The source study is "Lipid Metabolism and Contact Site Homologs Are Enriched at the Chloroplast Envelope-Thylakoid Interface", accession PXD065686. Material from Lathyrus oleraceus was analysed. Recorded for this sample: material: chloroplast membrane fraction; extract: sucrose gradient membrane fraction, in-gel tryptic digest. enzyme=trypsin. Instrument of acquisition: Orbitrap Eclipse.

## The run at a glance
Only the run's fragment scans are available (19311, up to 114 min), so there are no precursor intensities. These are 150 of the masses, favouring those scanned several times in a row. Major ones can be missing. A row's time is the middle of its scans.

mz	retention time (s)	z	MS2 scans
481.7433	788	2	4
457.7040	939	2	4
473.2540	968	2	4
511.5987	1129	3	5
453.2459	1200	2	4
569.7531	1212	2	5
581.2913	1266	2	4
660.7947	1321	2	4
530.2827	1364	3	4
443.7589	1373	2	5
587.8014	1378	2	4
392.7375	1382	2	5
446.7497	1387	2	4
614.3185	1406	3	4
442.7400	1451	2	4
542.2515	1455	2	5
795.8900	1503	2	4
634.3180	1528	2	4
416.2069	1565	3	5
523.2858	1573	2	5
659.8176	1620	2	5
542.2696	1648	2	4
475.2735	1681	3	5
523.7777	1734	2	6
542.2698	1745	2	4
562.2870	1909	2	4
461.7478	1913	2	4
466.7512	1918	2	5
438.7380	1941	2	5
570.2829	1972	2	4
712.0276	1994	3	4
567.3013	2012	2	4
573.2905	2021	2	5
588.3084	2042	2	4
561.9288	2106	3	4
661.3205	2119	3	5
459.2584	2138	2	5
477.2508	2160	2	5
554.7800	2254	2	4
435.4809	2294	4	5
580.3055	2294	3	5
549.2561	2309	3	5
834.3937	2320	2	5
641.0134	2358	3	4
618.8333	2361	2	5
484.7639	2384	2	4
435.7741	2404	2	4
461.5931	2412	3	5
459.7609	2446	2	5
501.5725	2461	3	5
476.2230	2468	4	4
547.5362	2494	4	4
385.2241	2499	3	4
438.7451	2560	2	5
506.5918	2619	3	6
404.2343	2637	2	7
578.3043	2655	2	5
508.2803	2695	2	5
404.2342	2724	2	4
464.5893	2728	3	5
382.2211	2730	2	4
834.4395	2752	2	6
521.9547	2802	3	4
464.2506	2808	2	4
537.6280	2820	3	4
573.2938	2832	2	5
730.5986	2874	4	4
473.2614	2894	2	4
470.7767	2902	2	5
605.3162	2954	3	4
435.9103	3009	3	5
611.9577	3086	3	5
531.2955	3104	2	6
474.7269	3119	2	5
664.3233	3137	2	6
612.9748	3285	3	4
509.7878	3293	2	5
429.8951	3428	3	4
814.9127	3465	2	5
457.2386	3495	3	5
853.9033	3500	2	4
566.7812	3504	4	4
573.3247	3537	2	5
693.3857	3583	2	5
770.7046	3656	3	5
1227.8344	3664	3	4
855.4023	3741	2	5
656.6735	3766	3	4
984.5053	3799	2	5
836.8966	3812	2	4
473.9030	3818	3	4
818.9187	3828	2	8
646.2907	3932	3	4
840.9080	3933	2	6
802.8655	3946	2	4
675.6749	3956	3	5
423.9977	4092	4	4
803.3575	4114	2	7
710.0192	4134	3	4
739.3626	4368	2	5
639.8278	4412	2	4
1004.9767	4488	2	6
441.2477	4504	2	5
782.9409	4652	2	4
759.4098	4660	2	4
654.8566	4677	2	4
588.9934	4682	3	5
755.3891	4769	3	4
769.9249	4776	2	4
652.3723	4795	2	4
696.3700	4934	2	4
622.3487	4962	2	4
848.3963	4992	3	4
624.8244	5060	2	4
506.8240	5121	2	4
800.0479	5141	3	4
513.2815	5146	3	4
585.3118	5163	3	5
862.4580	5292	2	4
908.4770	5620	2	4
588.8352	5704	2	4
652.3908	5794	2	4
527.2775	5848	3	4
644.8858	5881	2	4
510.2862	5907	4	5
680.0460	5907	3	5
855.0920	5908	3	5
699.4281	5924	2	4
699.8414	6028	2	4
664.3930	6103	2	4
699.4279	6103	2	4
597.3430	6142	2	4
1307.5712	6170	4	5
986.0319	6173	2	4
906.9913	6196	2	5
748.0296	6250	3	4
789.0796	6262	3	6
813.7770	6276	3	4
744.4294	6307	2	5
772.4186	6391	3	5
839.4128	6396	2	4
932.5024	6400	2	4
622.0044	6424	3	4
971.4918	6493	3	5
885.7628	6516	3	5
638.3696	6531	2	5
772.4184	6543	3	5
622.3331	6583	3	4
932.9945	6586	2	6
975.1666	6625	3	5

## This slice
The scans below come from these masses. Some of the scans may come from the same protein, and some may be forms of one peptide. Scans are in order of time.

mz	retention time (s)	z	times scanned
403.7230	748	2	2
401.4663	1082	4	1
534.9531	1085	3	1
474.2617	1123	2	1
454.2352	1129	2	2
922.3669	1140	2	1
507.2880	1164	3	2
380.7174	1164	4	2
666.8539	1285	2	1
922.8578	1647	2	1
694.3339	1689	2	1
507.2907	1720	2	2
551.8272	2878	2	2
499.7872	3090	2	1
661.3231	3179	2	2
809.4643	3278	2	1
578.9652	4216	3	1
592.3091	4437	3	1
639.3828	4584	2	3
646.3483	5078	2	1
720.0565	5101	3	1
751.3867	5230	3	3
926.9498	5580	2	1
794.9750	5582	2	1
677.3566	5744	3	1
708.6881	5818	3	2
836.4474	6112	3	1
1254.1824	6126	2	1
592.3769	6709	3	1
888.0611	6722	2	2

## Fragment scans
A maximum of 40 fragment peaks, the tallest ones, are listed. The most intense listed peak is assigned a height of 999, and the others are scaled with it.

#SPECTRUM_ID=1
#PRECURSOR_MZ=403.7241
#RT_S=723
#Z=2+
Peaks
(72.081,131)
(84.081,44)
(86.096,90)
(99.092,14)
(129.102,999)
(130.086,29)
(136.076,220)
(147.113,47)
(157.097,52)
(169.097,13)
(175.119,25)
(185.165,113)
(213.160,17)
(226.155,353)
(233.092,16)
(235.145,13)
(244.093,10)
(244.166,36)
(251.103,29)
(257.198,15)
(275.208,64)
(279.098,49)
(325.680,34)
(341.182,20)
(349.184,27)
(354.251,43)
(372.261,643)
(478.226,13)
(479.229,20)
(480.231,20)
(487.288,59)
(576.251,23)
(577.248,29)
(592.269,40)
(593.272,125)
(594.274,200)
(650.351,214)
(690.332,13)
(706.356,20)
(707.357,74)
Assigned peaks: 72.08: imm V | 84.08: imm K-NH3 | 129.10: a2 | 130.09: y1-NH3 | 136.08: imm Y | 147.11: y1 | 157.10: b2 | 226.16: int PK | 235.15: y4-H2O^2 | 251.10: int YD-CO | 257.20: y2-H2O | 275.21: y2 | 279.10: int YD | 325.68: y5^2 | 341.18: int DPK | 354.25: y3-H2O | 372.26: y3 | 487.29: y4 | 650.35: y5
Likeliest peptide: GVYDPKK, secure, 99%
From: malate dehydrogenase (nemdh, O81609)

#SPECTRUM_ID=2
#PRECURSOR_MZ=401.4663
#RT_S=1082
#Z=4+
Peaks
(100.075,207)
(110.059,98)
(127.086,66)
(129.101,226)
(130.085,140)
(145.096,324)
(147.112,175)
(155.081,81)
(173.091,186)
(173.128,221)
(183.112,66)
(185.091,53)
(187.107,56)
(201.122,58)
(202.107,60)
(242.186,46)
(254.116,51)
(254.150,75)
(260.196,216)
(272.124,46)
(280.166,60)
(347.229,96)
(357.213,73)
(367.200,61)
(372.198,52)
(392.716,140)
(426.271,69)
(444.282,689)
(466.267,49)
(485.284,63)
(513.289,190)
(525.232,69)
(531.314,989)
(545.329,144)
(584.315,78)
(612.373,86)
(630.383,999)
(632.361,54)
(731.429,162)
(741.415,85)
Assigned peaks: 129.10: y1-H2O | 130.09: y1-NH3 | 147.11: y1 | 372.20: a3 | 584.32: b5 | 632.36: y5
Likeliest peptide: NRELAQASTDELKK, uncertain, 60%
From: Protoporphyrinogen oxidase (KIW84_035326, A0A9D4Y5T2), if the peptide is right

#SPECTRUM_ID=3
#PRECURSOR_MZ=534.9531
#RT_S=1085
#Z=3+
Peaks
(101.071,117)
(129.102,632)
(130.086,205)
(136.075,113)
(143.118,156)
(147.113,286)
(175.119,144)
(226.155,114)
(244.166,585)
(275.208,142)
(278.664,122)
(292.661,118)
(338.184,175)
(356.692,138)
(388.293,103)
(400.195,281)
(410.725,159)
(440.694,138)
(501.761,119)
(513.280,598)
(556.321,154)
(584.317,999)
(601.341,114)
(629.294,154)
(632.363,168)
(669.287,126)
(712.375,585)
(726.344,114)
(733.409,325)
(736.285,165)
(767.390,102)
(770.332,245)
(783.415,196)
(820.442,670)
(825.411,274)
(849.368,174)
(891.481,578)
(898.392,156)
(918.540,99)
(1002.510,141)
Assigned peaks: 101.07: imm Q | 129.10: y1-H2O | 130.09: y1-NH3 | 147.11: y1 | 275.21: y2 | 292.66: b5^2 | 356.69: b6^2 | 388.29: y3 | 400.20: b3 | 410.73: y7^2 | 501.76: y9-NH3^2 | 513.28: b4 | 556.32: a5 | 584.32: b5 | 632.36: y5 | 712.38: b6 | 733.41: y6 | 783.42: b7 | 820.44: y7 | 891.48: y8 | 1002.51: y9-NH3
Likeliest peptide: NRELAQASTDELKK, secure, 99%
From: Protoporphyrinogen oxidase (KIW84_035326, A0A9D4Y5T2)

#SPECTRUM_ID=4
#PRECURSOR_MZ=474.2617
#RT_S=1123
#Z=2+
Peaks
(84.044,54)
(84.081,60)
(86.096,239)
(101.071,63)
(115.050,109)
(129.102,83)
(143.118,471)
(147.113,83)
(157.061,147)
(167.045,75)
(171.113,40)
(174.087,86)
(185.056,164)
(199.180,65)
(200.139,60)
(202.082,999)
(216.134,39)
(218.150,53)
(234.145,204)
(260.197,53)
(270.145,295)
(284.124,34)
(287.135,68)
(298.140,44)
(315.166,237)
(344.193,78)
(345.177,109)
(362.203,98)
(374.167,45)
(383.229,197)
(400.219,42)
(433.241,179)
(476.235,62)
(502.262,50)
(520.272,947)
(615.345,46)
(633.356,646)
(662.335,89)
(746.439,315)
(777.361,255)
Assigned peaks: 84.04: imm Q-NH3 | 84.08: imm K-NH3 | 86.10: imm L/I | 101.07: imm Q | 129.10: y1-H2O | 147.11: y1 | 174.09: a2 | 185.06: b2-NH3 | 202.08: b2 | 216.13: y2-H2O | 234.15: y2 | 287.14: int SAQ | 298.14: b3-NH3 | 315.17: b3 | 344.19: y3-H2O | 345.18: y3-NH3 | 362.20: y3 | 374.17: int SAQS | 400.22: int LSAQ | 433.24: y4 | 502.26: y5-H2O | 520.27: y5 | 615.35: y6-H2O | 633.36: y6 | 746.44: y7
Likeliest peptide: SNLLSAQSK, secure, 99%
From: Protoporphyrinogen oxidase (KIW84_035326, A0A9D4Y5T2)

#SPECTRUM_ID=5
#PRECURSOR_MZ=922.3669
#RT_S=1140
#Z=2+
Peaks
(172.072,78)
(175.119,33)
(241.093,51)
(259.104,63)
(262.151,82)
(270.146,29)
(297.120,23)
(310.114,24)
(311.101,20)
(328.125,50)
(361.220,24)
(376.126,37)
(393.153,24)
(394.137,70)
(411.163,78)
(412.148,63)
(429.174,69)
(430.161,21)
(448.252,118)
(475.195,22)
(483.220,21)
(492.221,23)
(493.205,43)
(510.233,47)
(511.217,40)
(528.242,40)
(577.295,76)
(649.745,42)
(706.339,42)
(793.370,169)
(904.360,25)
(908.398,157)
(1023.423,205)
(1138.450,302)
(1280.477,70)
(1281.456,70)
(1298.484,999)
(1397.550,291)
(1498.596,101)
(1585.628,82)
Assigned peaks: 172.07: b2 | 175.12: y1 | 241.09: b3-H2O | 259.10: b3 | 262.15: y2 | 328.13: b4-H2O | 361.22: y3 | 429.17: b5-H2O | 430.16: b5-NH3 | 448.25: y4 | 528.24: b6-H2O | 577.30: y5 | 649.75: y11^2 | 706.34: y6 | 793.37: y7 | 908.40: y8 | 1023.42: y9 | 1138.45: y10 | 1280.48: y11-H2O | 1281.46: y11-NH3 | 1298.48: y11 | 1397.55: y12 | 1498.60: y13 | 1585.63: y14
Likeliest peptide: NGSSTVC(cam)DDDSEESVSR, secure, 99%
From: Protoporphyrinogen oxidase (KIW84_035326, A0A9D4Y5T2)

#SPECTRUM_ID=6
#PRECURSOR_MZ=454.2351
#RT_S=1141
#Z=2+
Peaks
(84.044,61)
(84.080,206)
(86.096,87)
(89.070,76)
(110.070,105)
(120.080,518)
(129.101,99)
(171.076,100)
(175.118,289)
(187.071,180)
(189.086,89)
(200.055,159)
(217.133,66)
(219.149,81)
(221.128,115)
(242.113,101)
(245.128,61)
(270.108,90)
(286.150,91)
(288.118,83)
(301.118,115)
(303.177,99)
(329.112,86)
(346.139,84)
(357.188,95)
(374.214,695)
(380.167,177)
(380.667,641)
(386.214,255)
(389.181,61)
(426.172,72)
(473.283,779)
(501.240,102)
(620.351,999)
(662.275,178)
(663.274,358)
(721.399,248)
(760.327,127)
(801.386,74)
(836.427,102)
Assigned peaks: 84.04: imm Q-NH3 | 120.08: imm F | 175.12: y1 | 187.07: b2 | 270.11: b3-H2O | 286.15: y2-NH3 | 288.12: b3 | 303.18: y2 | 357.19: y3-NH3 | 374.21: y3 | 473.28: y4 | 620.35: y5 | 721.40: y6 | 836.43: y7
Likeliest peptide: AN(deam)TFVAQR, secure, 99%
From: malate dehydrogenase (nemdh, O81609)

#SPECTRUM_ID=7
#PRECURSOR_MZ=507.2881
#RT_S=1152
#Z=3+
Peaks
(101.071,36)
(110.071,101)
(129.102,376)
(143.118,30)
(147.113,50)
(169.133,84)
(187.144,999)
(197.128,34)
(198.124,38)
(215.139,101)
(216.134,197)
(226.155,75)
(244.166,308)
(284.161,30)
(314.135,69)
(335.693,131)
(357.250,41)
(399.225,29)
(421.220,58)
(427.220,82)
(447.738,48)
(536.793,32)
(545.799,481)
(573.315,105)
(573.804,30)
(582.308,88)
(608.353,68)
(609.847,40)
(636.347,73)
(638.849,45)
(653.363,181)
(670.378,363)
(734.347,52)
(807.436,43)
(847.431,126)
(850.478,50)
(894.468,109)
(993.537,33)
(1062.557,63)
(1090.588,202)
Assigned peaks: 110.07: imm H | 129.10: y1-H2O | 147.11: y1 | 187.14: a2 | 197.13: b2-H2O | 198.12: int SK-H2O | 215.14: b2 | 216.13: int SK | 226.16: y2-H2O | 244.17: y2 | 284.16: b3-H2O | 314.14: int PSE | 335.69: y6^2 | 357.25: y3 | 421.22: int PVSH | 427.22: int PSEL | 447.74: y8^2 | 536.79: y10-H2O^2 | 545.80: y10^2 | 582.31: b11^2 | 609.85: y11^2 | 638.85: b12^2 | 653.36: y12^2 | 670.38: y6 | 807.44: y7 | 850.48: b8 | 894.47: y8 | 993.54: y9 | 1090.59: y10
Likeliest peptide: TISKPVSHPSELPK, secure, 99%
From: a variant or close relative of Glutamine synthetase leaf isozyme, chloroplastic (GS2, P08281)

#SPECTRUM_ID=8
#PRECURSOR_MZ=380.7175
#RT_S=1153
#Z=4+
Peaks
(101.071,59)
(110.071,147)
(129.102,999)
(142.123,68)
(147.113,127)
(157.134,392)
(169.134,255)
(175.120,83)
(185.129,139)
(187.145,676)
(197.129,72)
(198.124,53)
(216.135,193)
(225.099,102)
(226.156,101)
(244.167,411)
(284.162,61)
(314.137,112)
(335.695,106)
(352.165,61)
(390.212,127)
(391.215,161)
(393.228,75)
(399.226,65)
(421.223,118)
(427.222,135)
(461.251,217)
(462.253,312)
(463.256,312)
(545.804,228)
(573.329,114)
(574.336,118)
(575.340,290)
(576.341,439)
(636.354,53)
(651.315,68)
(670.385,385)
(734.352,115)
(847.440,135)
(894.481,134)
Same neutral mass as scan 7, in a different charge state and at about the same time. Shared peaks include scan 7's y1, y2, y6, y6^2, y8 and y10^2.
Assigned peaks: 110.07: imm H | 129.10: y1-H2O | 147.11: y1 | 187.15: a2 | 197.13: b2-H2O | 226.16: y2-H2O | 244.17: y2 | 284.16: b8^3 | 314.14: int PSE | 335.70: y6^2 | 421.22: int PVSH | 427.22: int PSEL | 545.80: y10^2 | 573.33: y5 | 670.39: y6 | 894.48: y8
Likeliest peptide: TISKPVSHPSELPK, probable, 90%
From: a variant or close relative of Glutamine synthetase leaf isozyme, chloroplastic (GS2, P08281)

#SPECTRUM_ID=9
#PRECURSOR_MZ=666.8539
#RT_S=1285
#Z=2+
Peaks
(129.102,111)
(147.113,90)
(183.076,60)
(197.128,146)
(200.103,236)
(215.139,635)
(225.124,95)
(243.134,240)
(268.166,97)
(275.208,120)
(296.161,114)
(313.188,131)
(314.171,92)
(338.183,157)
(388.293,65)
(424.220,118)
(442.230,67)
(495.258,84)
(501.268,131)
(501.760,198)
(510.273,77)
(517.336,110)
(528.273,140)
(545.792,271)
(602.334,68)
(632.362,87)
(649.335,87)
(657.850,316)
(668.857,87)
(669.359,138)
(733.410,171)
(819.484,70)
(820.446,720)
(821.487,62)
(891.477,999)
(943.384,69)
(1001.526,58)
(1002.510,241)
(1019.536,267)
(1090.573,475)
Relative to scan 3, the neutral mass is about 270.14 Da lighter. Shared peaks include scan 3's y1, y2, y3, y5, y6, y7 and y8. Shifted by that mass: that scan's b4 to 243.13 (b2 here), b5 to 314.17 (b3 here), b6 to 442.23 (b4 here).
Assigned peaks: 129.10: y1-H2O | 147.11: y1 | 200.10: int AQ | 215.14: a2 | 225.12: b2-H2O | 243.13: b2 | 275.21: y2 | 296.16: b3-H2O | 313.19: int LAQ | 314.17: b3 | 388.29: y3 | 424.22: b4-H2O | 442.23: b4 | 495.26: b5-H2O | 501.27: y9-H2O^2 | 501.76: y9-NH3^2 | 510.27: y9^2 | 517.34: y4 | 545.79: y10^2 | 602.33: y11^2 | 632.36: y5 | 657.85: parent-H2O^2 | 733.41: y6 | 820.45: y7 | 891.48: y8 | 1001.53: y9-H2O | 1002.51: y9-NH3 | 1019.54: y9 | 1090.57: y10
Likeliest peptide: ELAQASTDELKK, secure, 99%
From: Protoporphyrinogen oxidase (KIW84_035326, A0A9D4Y5T2)

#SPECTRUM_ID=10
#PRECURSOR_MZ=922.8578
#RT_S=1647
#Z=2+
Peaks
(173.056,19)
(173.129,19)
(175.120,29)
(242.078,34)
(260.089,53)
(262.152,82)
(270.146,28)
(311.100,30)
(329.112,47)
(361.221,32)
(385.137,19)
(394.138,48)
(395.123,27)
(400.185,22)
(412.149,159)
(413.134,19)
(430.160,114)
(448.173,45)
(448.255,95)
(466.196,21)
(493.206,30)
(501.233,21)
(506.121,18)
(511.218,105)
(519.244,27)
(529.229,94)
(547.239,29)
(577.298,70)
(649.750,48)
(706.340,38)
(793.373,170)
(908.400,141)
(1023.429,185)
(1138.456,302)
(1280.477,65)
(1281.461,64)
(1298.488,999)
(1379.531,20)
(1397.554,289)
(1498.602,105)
Against scan 5, this peptide measures about 0.98 Da heavier. Shared peaks include scan 5's y7, y8, y9, y10, y11, y11^2, y12 and y13. Shifted by that mass: that scan's b2 to 173.06, b3 to 260.09.
Assigned peaks: 173.06: b2 | 175.12: y1 | 242.08: b3-H2O | 260.09: b3 | 262.15: y2 | 329.11: b4-H2O | 361.22: y3 | 430.16: b5-H2O | 448.17: b5 | 448.26: y4 | 506.12: int C(cam)DDD | 519.24: a6 | 529.23: b6-H2O | 547.24: b6 | 577.30: y5 | 649.75: y11^2 | 706.34: y6 | 793.37: y7 | 908.40: y8 | 1023.43: y9 | 1138.46: y10 | 1280.48: y11-H2O | 1281.46: y11-NH3 | 1298.49: y11 | 1397.55: y12 | 1498.60: y13
Likeliest peptide: N(deam)GSSTVC(cam)DDDSEESVSR, secure, 98%
From: Protoporphyrinogen oxidase (KIW84_035326, A0A9D4Y5T2)

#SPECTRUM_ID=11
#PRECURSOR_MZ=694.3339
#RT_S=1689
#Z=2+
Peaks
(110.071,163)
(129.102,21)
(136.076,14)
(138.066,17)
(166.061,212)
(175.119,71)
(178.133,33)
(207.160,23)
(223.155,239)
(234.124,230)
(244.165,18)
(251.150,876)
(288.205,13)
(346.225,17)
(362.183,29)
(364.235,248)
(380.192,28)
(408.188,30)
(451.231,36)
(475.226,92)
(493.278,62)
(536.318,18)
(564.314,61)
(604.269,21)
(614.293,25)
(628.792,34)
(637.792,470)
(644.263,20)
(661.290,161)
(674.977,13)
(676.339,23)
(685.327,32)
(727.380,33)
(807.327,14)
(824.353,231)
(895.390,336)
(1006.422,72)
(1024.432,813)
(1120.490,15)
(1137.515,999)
Assigned peaks: 110.07: imm H | 136.08: imm Y | 175.12: y1 | 223.16: a2 | 251.15: b2 | 346.23: b3-H2O | 362.18: int HIE-H2O | 364.24: b3 | 380.19: int HIE | 451.23: int HIEA | 475.23: y4 | 493.28: b4 | 536.32: a5 | 564.31: b5 | 604.27: y5 | 628.79: y11-H2O^2 | 637.79: y11^2 | 644.26: y6-NH3 | 661.29: y6 | 685.33: parent-H2O^2 | 727.38: b6 | 807.33: y7-NH3 | 824.35: y7 | 895.39: y8 | 1006.42: y9-H2O | 1024.43: y9 | 1120.49: y10-NH3 | 1137.52: y10
Likeliest peptide: IHIEAYGEGNER, secure, 99%
From: Glutamine synthetase leaf isozyme, chloroplastic (GS2, P08281)

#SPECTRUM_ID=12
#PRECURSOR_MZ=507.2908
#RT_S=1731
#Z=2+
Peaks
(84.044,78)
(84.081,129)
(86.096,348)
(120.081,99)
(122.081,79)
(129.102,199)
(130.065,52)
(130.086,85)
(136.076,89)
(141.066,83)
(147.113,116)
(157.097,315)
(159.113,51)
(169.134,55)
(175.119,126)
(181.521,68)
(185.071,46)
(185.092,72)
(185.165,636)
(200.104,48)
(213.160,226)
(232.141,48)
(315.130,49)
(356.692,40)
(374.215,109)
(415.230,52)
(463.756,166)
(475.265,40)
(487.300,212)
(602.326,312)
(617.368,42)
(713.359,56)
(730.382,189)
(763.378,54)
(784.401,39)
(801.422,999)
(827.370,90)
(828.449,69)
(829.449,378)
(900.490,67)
Assigned peaks: 84.04: imm Q-NH3 | 86.10: imm L/I | 175.12: y1 | 185.17: a2 | 200.10: int AQ | 213.16: b2 | 315.13: int AQD | 356.69: y6-H2O^2 | 374.22: y3 | 487.30: y4 | 602.33: y5 | 713.36: y6-NH3 | 730.38: y6 | 784.40: y7-NH3 | 801.42: y7 | 900.49: y8
Likeliest peptide: LVAQDIAQR, secure, 99%
From: AB hydrolase-1 domain-containing protein (KIW84_041668, A0A9D4X8V8)

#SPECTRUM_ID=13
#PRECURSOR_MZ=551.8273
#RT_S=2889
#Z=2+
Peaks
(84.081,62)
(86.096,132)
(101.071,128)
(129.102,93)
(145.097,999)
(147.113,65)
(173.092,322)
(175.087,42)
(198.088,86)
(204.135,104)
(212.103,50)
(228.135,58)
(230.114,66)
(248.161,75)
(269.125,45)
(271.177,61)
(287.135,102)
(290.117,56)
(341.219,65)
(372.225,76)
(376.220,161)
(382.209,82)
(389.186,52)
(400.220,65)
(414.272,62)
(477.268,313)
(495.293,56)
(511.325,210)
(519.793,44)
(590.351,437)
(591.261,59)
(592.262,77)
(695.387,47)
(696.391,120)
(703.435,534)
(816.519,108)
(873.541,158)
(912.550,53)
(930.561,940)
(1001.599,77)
Assigned peaks: 84.08: imm K-NH3 | 86.10: imm L/I | 129.10: y1-H2O | 145.10: a2 | 147.11: y1 | 173.09: b2 | 212.10: b3-H2O | 228.14: int GGL | 230.11: b3 | 248.16: y2 | 269.13: b4-H2O | 287.14: b4 | 341.22: int GGLL | 372.23: a5 | 376.22: y4 | 382.21: b5-H2O | 400.22: b5 | 477.27: y5 | 495.29: b6-H2O | 590.35: y6 | 703.44: y7 | 816.52: y8 | 873.54: y9 | 912.55: y10-H2O | 930.56: y10 | 1001.60: y11
Likeliest peptide: TAGGLLLTGATK, secure, 99%
From: 20 kDa chaperonin, chloroplastic (KIW84_040675, A0A9D4X7V9)

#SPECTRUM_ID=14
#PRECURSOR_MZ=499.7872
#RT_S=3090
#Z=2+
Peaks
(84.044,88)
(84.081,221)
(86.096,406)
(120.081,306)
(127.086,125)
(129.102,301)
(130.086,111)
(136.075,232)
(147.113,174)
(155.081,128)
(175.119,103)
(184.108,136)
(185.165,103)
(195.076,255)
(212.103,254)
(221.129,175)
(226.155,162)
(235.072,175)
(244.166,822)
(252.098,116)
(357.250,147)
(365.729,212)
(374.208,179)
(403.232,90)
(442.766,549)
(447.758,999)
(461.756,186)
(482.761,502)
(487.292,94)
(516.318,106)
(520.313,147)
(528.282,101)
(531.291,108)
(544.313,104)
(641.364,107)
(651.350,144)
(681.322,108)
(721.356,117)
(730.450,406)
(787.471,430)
Assigned peaks: 84.08: imm K-NH3 | 86.10: imm L/I | 127.09: int PG-CO | 129.10: y1-H2O | 130.09: y1-NH3 | 136.08: imm Y | 147.11: y1 | 155.08: int PG | 184.11: a2 | 195.08: b2-NH3 | 212.10: b2 | 226.16: y2-H2O | 244.17: y2 | 252.10: b3-NH3 | 357.25: y3 | 365.73: y6^2 | 374.21: int PLY | 442.77: y8^2 | 487.29: int PLYL | 520.31: y4 | 528.28: int PGPLY | 641.36: int PGPLYL | 730.45: y6 | 787.47: y7
Likeliest peptide: NPGPLYLPK, secure, 99%
From: soluble epoxide hydrolase (KIW84_040947, A0A9D4XA83)

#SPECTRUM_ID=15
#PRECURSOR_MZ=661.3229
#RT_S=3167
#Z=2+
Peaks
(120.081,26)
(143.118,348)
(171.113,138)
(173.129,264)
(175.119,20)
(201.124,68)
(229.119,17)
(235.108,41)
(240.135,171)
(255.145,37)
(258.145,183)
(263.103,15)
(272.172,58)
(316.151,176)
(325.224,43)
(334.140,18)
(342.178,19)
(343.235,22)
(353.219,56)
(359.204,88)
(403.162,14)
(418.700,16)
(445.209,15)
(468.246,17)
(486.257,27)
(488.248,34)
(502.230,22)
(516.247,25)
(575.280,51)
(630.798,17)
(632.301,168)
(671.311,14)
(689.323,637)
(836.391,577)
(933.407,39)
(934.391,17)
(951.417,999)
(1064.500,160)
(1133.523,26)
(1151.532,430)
Assigned peaks: 120.08: imm F | 143.12: a2 | 171.11: b2 | 173.13: int SI-CO | 175.12: y1 | 201.12: int SI | 229.12: int ID | 235.11: int DF-CO | 240.14: b3-H2O | 255.15: y2-NH3 | 258.15: b3 | 263.10: int DF | 272.17: y2 | 316.15: int SID | 342.18: y3-NH3 | 353.22: b4-H2O | 359.20: y3 | 418.70: y8^2 | 468.25: b5-H2O | 486.26: b5 | 488.25: y4 | 575.28: y5 | 632.30: y6 | 671.31: y7-H2O | 689.32: y7 | 836.39: y8 | 933.41: y9-H2O | 934.39: y9-NH3 | 951.42: y9 | 1064.50: y10 | 1133.52: y11-H2O | 1151.53: y11
Likeliest peptide: AVSIDFGGSESPR, secure, 99%
From: Amine oxidase domain-containing protein (KIW84_015059, A0A9D5BPR0)

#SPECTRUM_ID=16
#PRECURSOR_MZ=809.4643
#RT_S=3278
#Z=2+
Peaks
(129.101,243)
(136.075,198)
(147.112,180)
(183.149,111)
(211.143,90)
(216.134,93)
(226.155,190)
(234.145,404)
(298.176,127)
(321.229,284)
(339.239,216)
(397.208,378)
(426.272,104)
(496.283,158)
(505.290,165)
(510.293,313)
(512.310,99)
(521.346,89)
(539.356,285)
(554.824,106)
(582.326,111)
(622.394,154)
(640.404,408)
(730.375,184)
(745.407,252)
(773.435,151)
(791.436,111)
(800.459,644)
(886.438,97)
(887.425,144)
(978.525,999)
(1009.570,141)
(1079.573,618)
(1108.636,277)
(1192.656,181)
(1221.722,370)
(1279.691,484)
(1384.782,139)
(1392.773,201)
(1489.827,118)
Assigned peaks: 129.10: y1-H2O | 136.08: imm Y | 147.11: y1 | 183.15: int PL-CO | 211.14: int PL | 216.13: y2-H2O | 226.16: b2 | 234.15: y2 | 298.18: int PLS | 321.23: b3-H2O | 339.24: b3 | 397.21: y3 | 426.27: b4 | 496.28: b10-H2O^2 | 505.29: b10^2 | 510.29: y4 | 512.31: int PLSIT | 521.35: b5-H2O | 539.36: b5 | 554.82: b11^2 | 582.33: int PGNTVL | 622.39: b6-H2O | 640.40: b6 | 800.46: parent-H2O^2 | 978.53: y9 | 1009.57: b10 | 1079.57: y10 | 1108.64: b11 | 1192.66: y11 | 1221.72: b12 | 1279.69: y12 | 1384.78: b13 | 1392.77: y13 | 1489.83: y14
Likeliest peptide: KPLSITPGNTVLYSK, secure, 99%
From: 20 kDa chaperonin, chloroplastic (KIW84_040675, A0A9D4X7V9)

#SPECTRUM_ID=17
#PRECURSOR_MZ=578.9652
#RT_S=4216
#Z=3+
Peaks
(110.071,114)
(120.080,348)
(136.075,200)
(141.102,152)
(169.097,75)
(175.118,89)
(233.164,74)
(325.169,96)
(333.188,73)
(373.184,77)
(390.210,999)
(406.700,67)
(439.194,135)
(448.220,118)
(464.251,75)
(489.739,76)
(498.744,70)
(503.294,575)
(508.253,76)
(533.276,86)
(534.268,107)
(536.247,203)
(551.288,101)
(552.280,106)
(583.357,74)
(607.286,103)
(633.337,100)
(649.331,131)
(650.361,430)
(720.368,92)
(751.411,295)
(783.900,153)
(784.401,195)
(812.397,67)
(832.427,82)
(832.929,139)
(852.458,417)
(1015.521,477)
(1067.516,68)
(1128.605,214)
Assigned peaks: 110.07: imm H | 120.08: imm F | 136.08: imm Y | 141.10: a2 | 169.10: b2 | 175.12: y1 | 333.19: y3 | 373.18: y4-NH3 | 390.21: y4 | 439.19: int SDVH | 503.29: y5 | 536.25: int PSDVH | 607.29: b6 | 633.34: y11^2 | 649.33: int PSDVHL | 650.36: y6 | 720.37: b7 | 751.41: y7 | 783.90: y14^2 | 784.40: y14^2 iso1 | 832.43: y15^2 | 832.93: y15^2 iso1 | 852.46: y8 | 1015.52: y9 | 1067.52: b10-H2O | 1128.61: y10
Likeliest peptide: APSDVHLYTTFIGGTR, secure, 99%
From: Protoporphyrinogen oxidase (KIW84_035326, A0A9D4Y5T2)

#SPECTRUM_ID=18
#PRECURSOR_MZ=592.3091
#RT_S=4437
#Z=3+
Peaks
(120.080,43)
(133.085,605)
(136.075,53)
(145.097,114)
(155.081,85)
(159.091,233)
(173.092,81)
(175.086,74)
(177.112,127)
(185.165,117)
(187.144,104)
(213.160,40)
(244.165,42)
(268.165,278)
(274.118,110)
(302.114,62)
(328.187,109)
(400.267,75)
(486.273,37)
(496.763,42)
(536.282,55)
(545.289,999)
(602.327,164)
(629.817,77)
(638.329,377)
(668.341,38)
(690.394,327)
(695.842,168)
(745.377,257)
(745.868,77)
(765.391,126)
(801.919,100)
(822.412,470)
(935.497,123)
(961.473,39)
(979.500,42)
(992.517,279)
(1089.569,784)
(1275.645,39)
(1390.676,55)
Assigned peaks: 136.08: imm Y | 145.10: a2 | 155.08: b2-H2O | 159.09: imm W | 173.09: b2 | 185.17: int IV-CO | 213.16: int IV | 244.17: y2 | 268.17: b3-H2O | 274.12: int DW-CO | 302.11: int DW | 328.19: int IVD | 400.27: y3 | 496.76: y9^2 | 536.28: y10-H2O^2 | 545.29: y10^2 | 602.33: y5 | 629.82: y11-NH3^2 | 638.33: y11^2 | 668.34: b6-H2O | 695.84: y12^2 | 745.38: y13^2 | 765.39: y6 | 801.92: y14^2 | 822.41: y7 | 935.50: y8 | 992.52: y9 | 1089.57: y10 | 1275.65: y11 | 1390.68: y12
Likeliest peptide: ATIVDWPGLGYSDRPK, secure, 99%
From: AB hydrolase-1 domain-containing protein (KIW84_041668, A0A9D4X8V8)

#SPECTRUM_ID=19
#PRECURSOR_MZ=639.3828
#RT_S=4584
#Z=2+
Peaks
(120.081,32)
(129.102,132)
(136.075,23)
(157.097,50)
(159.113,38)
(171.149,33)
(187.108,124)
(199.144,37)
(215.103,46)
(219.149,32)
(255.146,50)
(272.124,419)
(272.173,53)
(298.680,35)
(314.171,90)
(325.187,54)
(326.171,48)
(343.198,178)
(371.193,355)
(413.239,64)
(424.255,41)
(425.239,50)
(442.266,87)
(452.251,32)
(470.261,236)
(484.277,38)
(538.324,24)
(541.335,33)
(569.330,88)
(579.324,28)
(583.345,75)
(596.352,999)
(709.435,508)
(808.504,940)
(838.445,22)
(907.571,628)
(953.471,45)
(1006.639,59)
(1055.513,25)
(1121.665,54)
Assigned peaks: 129.10: a2 | 157.10: b2 | 171.15: int VV-CO | 187.11: int VD-CO | 199.14: int VV | 215.10: int VD | 255.15: y2-NH3 | 272.12: b3 | 272.17: y2 | 298.68: y6^2 | 314.17: int VDV | 325.19: int PAGV | 343.20: a4 | 371.19: b4 | 413.24: int VDVV | 442.27: a5 | 452.25: b5-H2O | 470.26: b5 | 541.34: a6 | 569.33: b6 | 579.32: y6-NH3 | 596.35: y6 | 709.44: y7 | 808.50: y8 | 907.57: y9 | 1006.64: y10 | 1121.67: y11
Likeliest peptide: GVDVVVIPAGVPR, secure, 99%
From: malate dehydrogenase (nemdh, O81609)

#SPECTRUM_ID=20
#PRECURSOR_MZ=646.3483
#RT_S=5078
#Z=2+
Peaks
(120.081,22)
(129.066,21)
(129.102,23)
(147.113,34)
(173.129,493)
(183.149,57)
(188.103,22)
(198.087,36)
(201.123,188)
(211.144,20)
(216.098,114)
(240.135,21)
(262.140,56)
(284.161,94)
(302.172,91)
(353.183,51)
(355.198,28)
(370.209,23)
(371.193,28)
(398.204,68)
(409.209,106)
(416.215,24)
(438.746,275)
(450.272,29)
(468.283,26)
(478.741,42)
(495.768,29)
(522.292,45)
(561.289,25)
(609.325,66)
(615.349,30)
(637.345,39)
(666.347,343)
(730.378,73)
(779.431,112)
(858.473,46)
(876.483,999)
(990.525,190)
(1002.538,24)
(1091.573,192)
Assigned peaks: 120.08: imm F | 129.10: y1-H2O | 147.11: y1 | 173.13: a2 | 183.15: int PI-CO | 188.10: int TN-CO | 198.09: int TN-H2O | 201.12: b2 | 211.14: int PI | 216.10: int TN | 262.14: y2 | 284.16: b3-H2O | 302.17: b3 | 355.20: int PIGS | 398.20: b4-H2O | 409.21: y3 | 416.22: b4 | 438.75: y8^2 | 468.28: int PIGSI | 495.77: y9^2 | 522.29: y4 | 609.33: y5 | 615.35: int PIGSIF | 637.35: parent-H2O^2 | 666.35: y6 | 779.43: y7 | 858.47: y8-H2O | 876.48: y8 | 990.53: y9 | 1091.57: y10
Likeliest peptide: SLTNPIGSIFDK, secure, 99%
From: Amine oxidase domain-containing protein (KIW84_015059, A0A9D5BPR0)

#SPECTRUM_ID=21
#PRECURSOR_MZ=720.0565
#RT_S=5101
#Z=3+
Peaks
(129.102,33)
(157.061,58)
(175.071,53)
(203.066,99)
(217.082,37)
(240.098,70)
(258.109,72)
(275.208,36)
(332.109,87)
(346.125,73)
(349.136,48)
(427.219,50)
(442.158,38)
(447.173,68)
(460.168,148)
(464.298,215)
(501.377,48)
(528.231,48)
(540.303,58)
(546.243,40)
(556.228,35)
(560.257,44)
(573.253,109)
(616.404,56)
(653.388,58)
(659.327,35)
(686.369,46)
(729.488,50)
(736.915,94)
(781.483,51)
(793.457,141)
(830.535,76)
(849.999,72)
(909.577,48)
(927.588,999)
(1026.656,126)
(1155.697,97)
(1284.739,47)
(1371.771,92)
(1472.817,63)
Assigned peaks: 129.10: y1-H2O | 175.07: a2 | 203.07: b2 | 217.08: int SE | 240.10: int EQ-H2O | 258.11: int EQ | 275.21: y2 | 332.11: b3 | 346.13: int SEE | 427.22: int EVPT | 442.16: b4-H2O | 447.17: int TSEE | 460.17: b4 | 464.30: y8^2 | 501.38: y4 | 540.30: int PTIDL | 556.23: b5-NH3 | 573.25: b5 | 616.40: y5 | 653.39: int PTIDLL | 729.49: y6 | 736.92: y13^2 | 793.46: y14^2 | 830.54: y7 | 850.00: y15^2 | 909.58: y8-H2O | 927.59: y8 | 1026.66: y9 | 1155.70: y10 | 1284.74: y11 | 1371.77: y12 | 1472.82: y13
Likeliest peptide: SDEQILTSEEVPTIDLLKK, secure, 99%
From: Amine oxidase domain-containing protein (KIW84_015059, A0A9D5BPR0)

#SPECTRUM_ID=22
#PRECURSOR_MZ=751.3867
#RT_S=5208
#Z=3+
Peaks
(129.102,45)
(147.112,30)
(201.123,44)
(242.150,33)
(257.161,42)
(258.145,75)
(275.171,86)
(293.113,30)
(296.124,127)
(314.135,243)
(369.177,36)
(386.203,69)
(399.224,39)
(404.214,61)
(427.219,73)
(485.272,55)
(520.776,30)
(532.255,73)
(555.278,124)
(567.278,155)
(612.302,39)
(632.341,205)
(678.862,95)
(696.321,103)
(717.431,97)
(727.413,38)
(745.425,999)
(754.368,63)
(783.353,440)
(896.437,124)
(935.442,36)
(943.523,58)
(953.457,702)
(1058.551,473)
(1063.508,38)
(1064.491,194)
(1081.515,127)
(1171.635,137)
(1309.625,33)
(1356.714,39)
Assigned peaks: 129.10: y1-H2O | 147.11: y1 | 201.12: int LS | 242.15: int LQ | 257.16: y2-H2O | 258.15: y2-NH3 | 275.17: y2 | 293.11: int EY | 296.12: int PTD-H2O | 314.14: int PTD | 386.20: y3-H2O | 404.21: y3 | 427.22: int IPTD | 485.27: b5 | 520.78: b10-H2O^2 | 532.26: y9-H2O^2 | 555.28: int PTDLQ | 567.28: y4 | 612.30: int PTDLQG | 632.34: b6 | 678.86: b13^2 | 696.32: y5 | 717.43: a7 | 727.41: b7-H2O | 745.43: b7 | 754.37: y13^2 | 783.35: y6 | 896.44: y7 | 935.44: y8-H2O | 943.52: b9 | 953.46: y8 | 1058.55: b10 | 1063.51: y9-H2O | 1064.49: y9-NH3 | 1081.52: y9 | 1171.64: b11 | 1309.63: y11 | 1356.71: b13
Likeliest peptide: KGVEAFIPTDLQGLSEYEQK, secure, 99%
From: malate dehydrogenase (nemdh, O81609)

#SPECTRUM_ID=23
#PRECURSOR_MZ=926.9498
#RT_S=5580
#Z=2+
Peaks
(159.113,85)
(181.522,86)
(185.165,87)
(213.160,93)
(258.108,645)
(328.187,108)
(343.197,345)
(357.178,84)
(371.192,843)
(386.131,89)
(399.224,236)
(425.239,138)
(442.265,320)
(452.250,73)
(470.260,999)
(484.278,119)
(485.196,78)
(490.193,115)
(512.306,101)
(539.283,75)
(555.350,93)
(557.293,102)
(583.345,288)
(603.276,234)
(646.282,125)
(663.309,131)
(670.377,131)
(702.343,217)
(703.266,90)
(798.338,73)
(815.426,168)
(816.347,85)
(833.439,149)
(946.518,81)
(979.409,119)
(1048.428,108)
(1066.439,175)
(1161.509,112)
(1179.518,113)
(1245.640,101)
Assigned peaks: 185.17: int LV-CO | 213.16: int LV | 258.11: b3 | 328.19: int DLV | 343.20: a4 | 371.19: b4 | 399.22: int ADLV | 442.27: a5 | 452.25: b5-H2O | 470.26: b5 | 555.35: a6 | 583.35: b6 | 670.38: b7 | 815.43: b8-H2O | 833.44: b8 | 946.52: b9 | 1245.64: b12
Likeliest peptide: AADLVISYLNNASDNSVS, probable, 90%
From: Protoporphyrinogen oxidase (KIW84_035326, A0A9D4Y5T2)

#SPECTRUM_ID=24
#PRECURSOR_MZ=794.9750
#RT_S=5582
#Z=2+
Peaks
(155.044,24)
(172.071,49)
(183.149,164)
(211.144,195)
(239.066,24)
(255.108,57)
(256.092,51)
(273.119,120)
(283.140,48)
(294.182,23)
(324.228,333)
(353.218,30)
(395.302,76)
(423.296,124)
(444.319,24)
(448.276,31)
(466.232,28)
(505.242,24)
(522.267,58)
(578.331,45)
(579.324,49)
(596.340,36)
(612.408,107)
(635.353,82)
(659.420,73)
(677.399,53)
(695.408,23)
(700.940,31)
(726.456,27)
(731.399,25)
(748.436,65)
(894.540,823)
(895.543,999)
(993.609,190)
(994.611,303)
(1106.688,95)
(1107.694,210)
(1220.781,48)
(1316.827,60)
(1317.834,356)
Assigned peaks: 155.04: b2-NH3 | 172.07: b2 | 255.11: b3-H2O | 256.09: b3-NH3 | 273.12: b3 | 283.14: int PAN | 324.23: int PLL | 353.22: int PAAL | 423.30: int PLLV | 444.32: y4 | 466.23: b5-NH3 | 522.27: int PANPAA | 578.33: b6-H2O | 596.34: b6 | 612.41: y6 | 677.40: b7-H2O | 695.41: b7 | 726.46: y7 | 894.54: y9 | 993.61: y10 | 1106.69: y11 | 1316.83: y13
Likeliest peptide: NGTPLLVPANPAALLK, secure, 99%
From: Protoporphyrinogen oxidase (KIW84_035326, A0A9D4Y5T2)

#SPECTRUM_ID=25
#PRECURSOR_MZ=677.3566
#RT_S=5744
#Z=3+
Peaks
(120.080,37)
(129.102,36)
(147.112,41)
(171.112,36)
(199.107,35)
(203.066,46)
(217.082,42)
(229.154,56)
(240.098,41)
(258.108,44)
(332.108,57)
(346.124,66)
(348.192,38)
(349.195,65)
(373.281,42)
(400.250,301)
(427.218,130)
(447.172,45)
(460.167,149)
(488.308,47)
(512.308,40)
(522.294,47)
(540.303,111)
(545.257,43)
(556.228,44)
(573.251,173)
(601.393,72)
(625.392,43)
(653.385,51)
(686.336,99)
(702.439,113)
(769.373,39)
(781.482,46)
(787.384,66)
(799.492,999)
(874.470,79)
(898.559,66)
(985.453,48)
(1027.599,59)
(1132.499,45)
Relative to scan 21, this peptide measures about 128.10 Da lighter. Shared peaks include that scan's b2, b3, b4 and b5. Shifted by that mass: scan 21's y2 to 147.11 (y1 here), y4 to 373.28 (y3 here), y5 to 488.31 (y4 here), y6 to 601.39 (y5 here), y7 to 702.44 (y6 here).
Assigned peaks: 129.10: y1-H2O | 147.11: y1 | 171.11: int PT-CO | 199.11: int PT | 203.07: b2 | 217.08: int SE | 240.10: int EQ-H2O | 258.11: int EQ | 332.11: b3 | 346.12: int SEE | 373.28: y3 | 400.25: y7^2 | 427.22: int EVPT | 447.17: int TSEE | 460.17: b4 | 488.31: y4 | 540.30: int PTIDL | 545.26: a5 | 556.23: b5-NH3 | 573.25: b5 | 601.39: y5 | 653.39: int PTIDLL | 686.34: b6 | 702.44: y6 | 769.37: b7-H2O | 781.48: y7-H2O | 787.38: b7 | 799.49: y7 | 898.56: y8 | 985.45: b9-H2O | 1027.60: y9 | 1132.50: b10
Likeliest peptide: SDEQILTSEEVPTIDLLK, secure, 99%
From: Amine oxidase domain-containing protein (KIW84_015059, A0A9D5BPR0)

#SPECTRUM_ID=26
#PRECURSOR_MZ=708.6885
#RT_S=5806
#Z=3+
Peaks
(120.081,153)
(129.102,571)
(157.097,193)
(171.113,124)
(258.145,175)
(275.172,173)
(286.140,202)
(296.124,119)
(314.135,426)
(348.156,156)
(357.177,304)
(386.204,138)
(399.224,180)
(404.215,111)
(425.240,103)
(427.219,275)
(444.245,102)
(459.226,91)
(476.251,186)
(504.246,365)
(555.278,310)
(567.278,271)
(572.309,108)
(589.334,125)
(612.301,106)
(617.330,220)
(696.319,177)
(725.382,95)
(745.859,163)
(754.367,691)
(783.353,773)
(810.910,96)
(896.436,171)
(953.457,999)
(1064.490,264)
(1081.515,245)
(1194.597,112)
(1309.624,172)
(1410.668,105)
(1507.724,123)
Compared with scan 22, the neutral mass is about 128.09 Da lighter. Shared peaks include that scan's y4, y5, y6, y7, y8, y9, y11 and y13^2. Moved by the same mass: scan 22's b5 to 357.18 (b4 here), b6 to 504.25 (b5 here), b7 to 617.33 (b6 here).
Assigned peaks: 120.08: imm F | 129.10: a2 | 157.10: b2 | 171.11: int GL | 258.15: a3 | 275.17: y2 | 286.14: b3 | 296.12: int PTD-H2O | 314.14: int PTD | 348.16: int EAF | 357.18: b4 | 386.20: y3-H2O | 404.22: y3 | 427.22: int IPTD | 476.25: a5 | 504.25: b5 | 555.28: int PTDLQ | 567.28: y4 | 589.33: a6 | 612.30: int PTDLQG | 617.33: b6 | 696.32: y5 | 745.86: y13-NH3^2 | 754.37: y13^2 | 783.35: y6 | 810.91: y14^2 | 896.44: y7 | 953.46: y8 | 1064.49: y9-NH3 | 1081.52: y9 | 1194.60: y10 | 1309.62: y11 | 1410.67: y12 | 1507.72: y13
Likeliest peptide: GVEAFIPTDLQGLSEYEQK, secure, 99%
From: malate dehydrogenase (nemdh, O81609)

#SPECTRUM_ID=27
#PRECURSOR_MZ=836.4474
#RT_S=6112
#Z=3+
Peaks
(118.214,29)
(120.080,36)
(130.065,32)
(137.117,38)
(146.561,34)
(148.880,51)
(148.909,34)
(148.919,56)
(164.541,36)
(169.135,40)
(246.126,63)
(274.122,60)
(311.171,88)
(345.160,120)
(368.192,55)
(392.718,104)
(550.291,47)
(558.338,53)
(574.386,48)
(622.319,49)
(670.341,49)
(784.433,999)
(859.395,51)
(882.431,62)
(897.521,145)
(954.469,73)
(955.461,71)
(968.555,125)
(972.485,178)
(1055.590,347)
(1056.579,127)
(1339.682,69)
Assigned peaks: 246.13: a2 | 274.12: b2 | 311.17: int PVN | 345.16: b3 | 368.19: int PVNG | 392.72: y7^2 | 558.34: y5 | 784.43: y7 | 859.40: b8 | 897.52: y8 | 954.47: b9-H2O | 955.46: b9-NH3 | 968.56: y9 | 972.49: b9 | 1055.59: y10 | 1339.68: b13
Likeliest peptide: C(cam)LALGENTLPVNGISAIPEQLAAR, probable, 90%
From: Amine oxidase domain-containing protein (KIW84_015059, A0A9D5BPR0)

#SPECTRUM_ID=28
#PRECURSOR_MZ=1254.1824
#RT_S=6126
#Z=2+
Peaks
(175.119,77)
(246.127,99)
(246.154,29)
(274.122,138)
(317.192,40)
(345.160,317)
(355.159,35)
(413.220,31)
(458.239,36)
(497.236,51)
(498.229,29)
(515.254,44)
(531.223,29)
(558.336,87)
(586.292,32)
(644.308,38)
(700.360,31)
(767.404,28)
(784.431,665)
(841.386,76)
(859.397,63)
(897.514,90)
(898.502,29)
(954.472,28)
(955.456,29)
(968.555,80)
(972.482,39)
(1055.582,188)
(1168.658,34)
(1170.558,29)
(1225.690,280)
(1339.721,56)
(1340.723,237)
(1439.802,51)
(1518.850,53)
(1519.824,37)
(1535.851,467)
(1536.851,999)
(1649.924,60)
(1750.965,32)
The same neutral mass as scan 27, in a different charge state and at about the same time. Shared peaks include scan 27's b3, b8, b9, y5, y7, y8, y9 and y10.
Assigned peaks: 175.12: y1 | 246.13: a2 | 246.15: y2 | 274.12: b2 | 317.19: y3 | 345.16: b3 | 355.16: int PEQ | 458.24: b4 | 558.34: y5 | 644.31: b6 | 767.40: y7-NH3 | 784.43: y7 | 841.39: b8-H2O | 859.40: b8 | 897.51: y8 | 954.47: b9-H2O | 955.46: b9-NH3 | 968.56: y9 | 972.48: b9 | 1055.58: y10 | 1168.66: y11 | 1225.69: y12 | 1339.72: y13 | 1535.85: y15
Likeliest peptide: C(cam)LALGENTLPVNGISAIPEQLAAR, probable, 90%
From: Amine oxidase domain-containing protein (KIW84_015059, A0A9D5BPR0)

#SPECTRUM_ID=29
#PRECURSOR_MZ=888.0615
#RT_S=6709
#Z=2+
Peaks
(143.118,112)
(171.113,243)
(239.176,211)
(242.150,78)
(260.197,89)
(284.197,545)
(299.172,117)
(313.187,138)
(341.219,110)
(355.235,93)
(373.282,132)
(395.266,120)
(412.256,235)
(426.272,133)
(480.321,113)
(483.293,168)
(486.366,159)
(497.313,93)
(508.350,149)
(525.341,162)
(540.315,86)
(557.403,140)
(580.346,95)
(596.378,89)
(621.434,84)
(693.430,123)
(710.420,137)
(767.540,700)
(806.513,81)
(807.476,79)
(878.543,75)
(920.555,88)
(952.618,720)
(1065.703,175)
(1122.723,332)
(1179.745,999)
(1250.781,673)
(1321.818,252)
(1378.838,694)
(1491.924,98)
Assigned peaks: 143.12: a2 | 171.11: b2 | 242.15: int LGA | 260.20: y2 | 284.20: b3 | 299.17: int IGQ | 313.19: int LGAA | 355.24: int ALLG | 373.28: y3 | 395.27: int PLAL | 486.37: y4 | 508.35: int PLALL | 525.34: b6 | 557.40: y5 | 596.38: b7 | 621.43: int PLALLI | 710.42: b9 | 767.54: y7 | 952.62: y9 | 1065.70: y10 | 1122.72: y11 | 1179.75: y12 | 1250.78: y13 | 1321.82: y14 | 1378.84: y15 | 1491.92: y16
Likeliest peptide: VALLGAAGGIGQPLALLIK, secure, 99%
From: malate dehydrogenase (nemdh, O81609)

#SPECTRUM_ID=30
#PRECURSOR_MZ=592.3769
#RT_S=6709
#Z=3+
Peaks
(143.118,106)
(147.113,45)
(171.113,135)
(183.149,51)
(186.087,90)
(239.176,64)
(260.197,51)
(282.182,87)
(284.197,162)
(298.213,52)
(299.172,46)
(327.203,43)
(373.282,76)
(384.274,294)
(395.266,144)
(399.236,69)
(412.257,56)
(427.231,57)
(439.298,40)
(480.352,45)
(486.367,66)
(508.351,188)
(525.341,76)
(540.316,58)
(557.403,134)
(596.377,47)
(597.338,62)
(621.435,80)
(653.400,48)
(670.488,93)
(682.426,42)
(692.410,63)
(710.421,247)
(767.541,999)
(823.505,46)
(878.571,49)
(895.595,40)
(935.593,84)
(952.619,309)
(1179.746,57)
The same neutral mass as scan 29, at another charge and at about the same time. Shared peaks include scan 29's b9, y2, y3, y4, y5, y7, y9 and y12.
Assigned peaks: 143.12: a2 | 147.11: y1 | 171.11: b2 | 186.09: int GQ | 260.20: y2 | 282.18: int PLA | 284.20: b3 | 298.21: int ALL | 299.17: int IGQ | 373.28: y3 | 384.27: y7^2 | 395.27: int PLAL | 486.37: y4 | 508.35: int PLALL | 525.34: b6 | 557.40: y5 | 596.38: b7 | 621.44: int PLALLI | 653.40: b8 | 670.49: y6 | 682.43: a9 | 692.41: b9-H2O | 710.42: b9 | 767.54: y7 | 823.51: b10 | 878.57: y8-NH3 | 895.60: y8 | 935.59: y9-NH3 | 952.62: y9 | 1179.75: y12
Likeliest peptide: VALLGAAGGIGQPLALLIK, secure, 99%
From: malate dehydrogenase (nemdh, O81609)

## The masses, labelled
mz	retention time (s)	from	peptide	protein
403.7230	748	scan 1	GVYDPKK	nemdh
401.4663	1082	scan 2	NRELAQASTDELKK (uncertain)	Protoporphyrinogen oxidase (A0A9D4Y5T2), if the peptide is right
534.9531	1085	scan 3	NRELAQASTDELKK	Protoporphyrinogen oxidase (A0A9D4Y5T2)
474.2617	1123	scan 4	SNLLSAQSK	Protoporphyrinogen oxidase (A0A9D4Y5T2)
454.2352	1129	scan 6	AN(deam)TFVAQR	nemdh
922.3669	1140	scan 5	NGSSTVC(cam)DDDSEESVSR	Protoporphyrinogen oxidase (A0A9D4Y5T2)
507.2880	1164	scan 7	TISKPVSHPSELPK	a variant or close relative of GS2
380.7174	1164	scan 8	TISKPVSHPSELPK	a variant or close relative of GS2
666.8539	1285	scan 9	ELAQASTDELKK	Protoporphyrinogen oxidase (A0A9D4Y5T2)
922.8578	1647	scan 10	N(deam)GSSTVC(cam)DDDSEESVSR	Protoporphyrinogen oxidase (A0A9D4Y5T2)
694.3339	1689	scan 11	IHIEAYGEGNER	GS2
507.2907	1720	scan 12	LVAQDIAQR	AB hydrolase-1 domain-containing protein (A0A9D4X8V8)
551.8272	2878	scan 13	TAGGLLLTGATK	20 kDa chaperonin, chloroplastic (A0A9D4X7V9)
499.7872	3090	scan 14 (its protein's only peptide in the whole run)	NPGPLYLPK	soluble epoxide hydrolase (A0A9D4XA83) (rests on one peptide)
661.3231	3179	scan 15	AVSIDFGGSESPR	Amine oxidase domain-containing protein (A0A9D5BPR0)
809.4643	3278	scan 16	KPLSITPGNTVLYSK	20 kDa chaperonin, chloroplastic (A0A9D4X7V9)
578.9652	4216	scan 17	APSDVHLYTTFIGGTR	Protoporphyrinogen oxidase (A0A9D4Y5T2)
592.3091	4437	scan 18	ATIVDWPGLGYSDRPK	AB hydrolase-1 domain-containing protein (A0A9D4X8V8)
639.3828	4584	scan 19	GVDVVVIPAGVPR	nemdh
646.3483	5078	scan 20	SLTNPIGSIFDK	Amine oxidase domain-containing protein (A0A9D5BPR0)
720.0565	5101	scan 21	SDEQILTSEEVPTIDLLKK	Amine oxidase domain-containing protein (A0A9D5BPR0)
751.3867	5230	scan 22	KGVEAFIPTDLQGLSEYEQK	nemdh
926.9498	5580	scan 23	AADLVISYLNNASDNSVS	Protoporphyrinogen oxidase (A0A9D4Y5T2)
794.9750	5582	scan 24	NGTPLLVPANPAALLK	Protoporphyrinogen oxidase (A0A9D4Y5T2)
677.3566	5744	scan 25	SDEQILTSEEVPTIDLLK	Amine oxidase domain-containing protein (A0A9D5BPR0)
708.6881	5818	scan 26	GVEAFIPTDLQGLSEYEQK	nemdh
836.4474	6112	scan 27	C(cam)LALGENTLPVNGISAIPEQLAAR	Amine oxidase domain-containing protein (A0A9D5BPR0)
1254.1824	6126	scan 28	C(cam)LALGENTLPVNGISAIPEQLAAR	Amine oxidase domain-containing protein (A0A9D5BPR0)
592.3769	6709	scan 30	VALLGAAGGIGQPLALLIK	nemdh
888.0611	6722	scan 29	VALLGAAGGIGQPLALLIK	nemdh

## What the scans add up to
- Scans 1, 6, 19, 22, 26, 29 and 30: 6 peptides of malate dehydrogenase (nemdh, O81609). These scans cover residues 82-100, 147-159, 214-220, 232-239 and 352-371 of its 398 residues.
- Scans 3, 4, 5, 9, 10, 17, 23 and 24: 7 peptides of Protoporphyrinogen oxidase (KIW84_035326, A0A9D4Y5T2). These scans cover residues 105-129, 142-158, 382-411 and 485-502 of its 502 residues. Scan 2 may belong here too.
- Scans 7, 8 and 11: 2 peptides of Glutamine synthetase leaf isozyme, chloroplastic (GS2, P08281) or of its close relatives.
- Scans 12 and 18: 2 peptides of AB hydrolase-1 domain-containing protein (KIW84_041668, A0A9D4X8V8). These scans cover residues 104-112 and 120-135 of its 370 residues.
- Scans 13 and 16: 2 peptides of 20 kDa chaperonin, chloroplastic (KIW84_040675, A0A9D4X7V9). These scans cover residues 178-189 and 212-226 of its 253 residues.
- Scans 15, 20, 21, 25, 27 and 28: 5 peptides of Amine oxidase domain-containing protein (KIW84_015059, A0A9D5BPR0). These scans cover residues 148-159, 173-191, 229-252 and 264-276 of its 330 residues.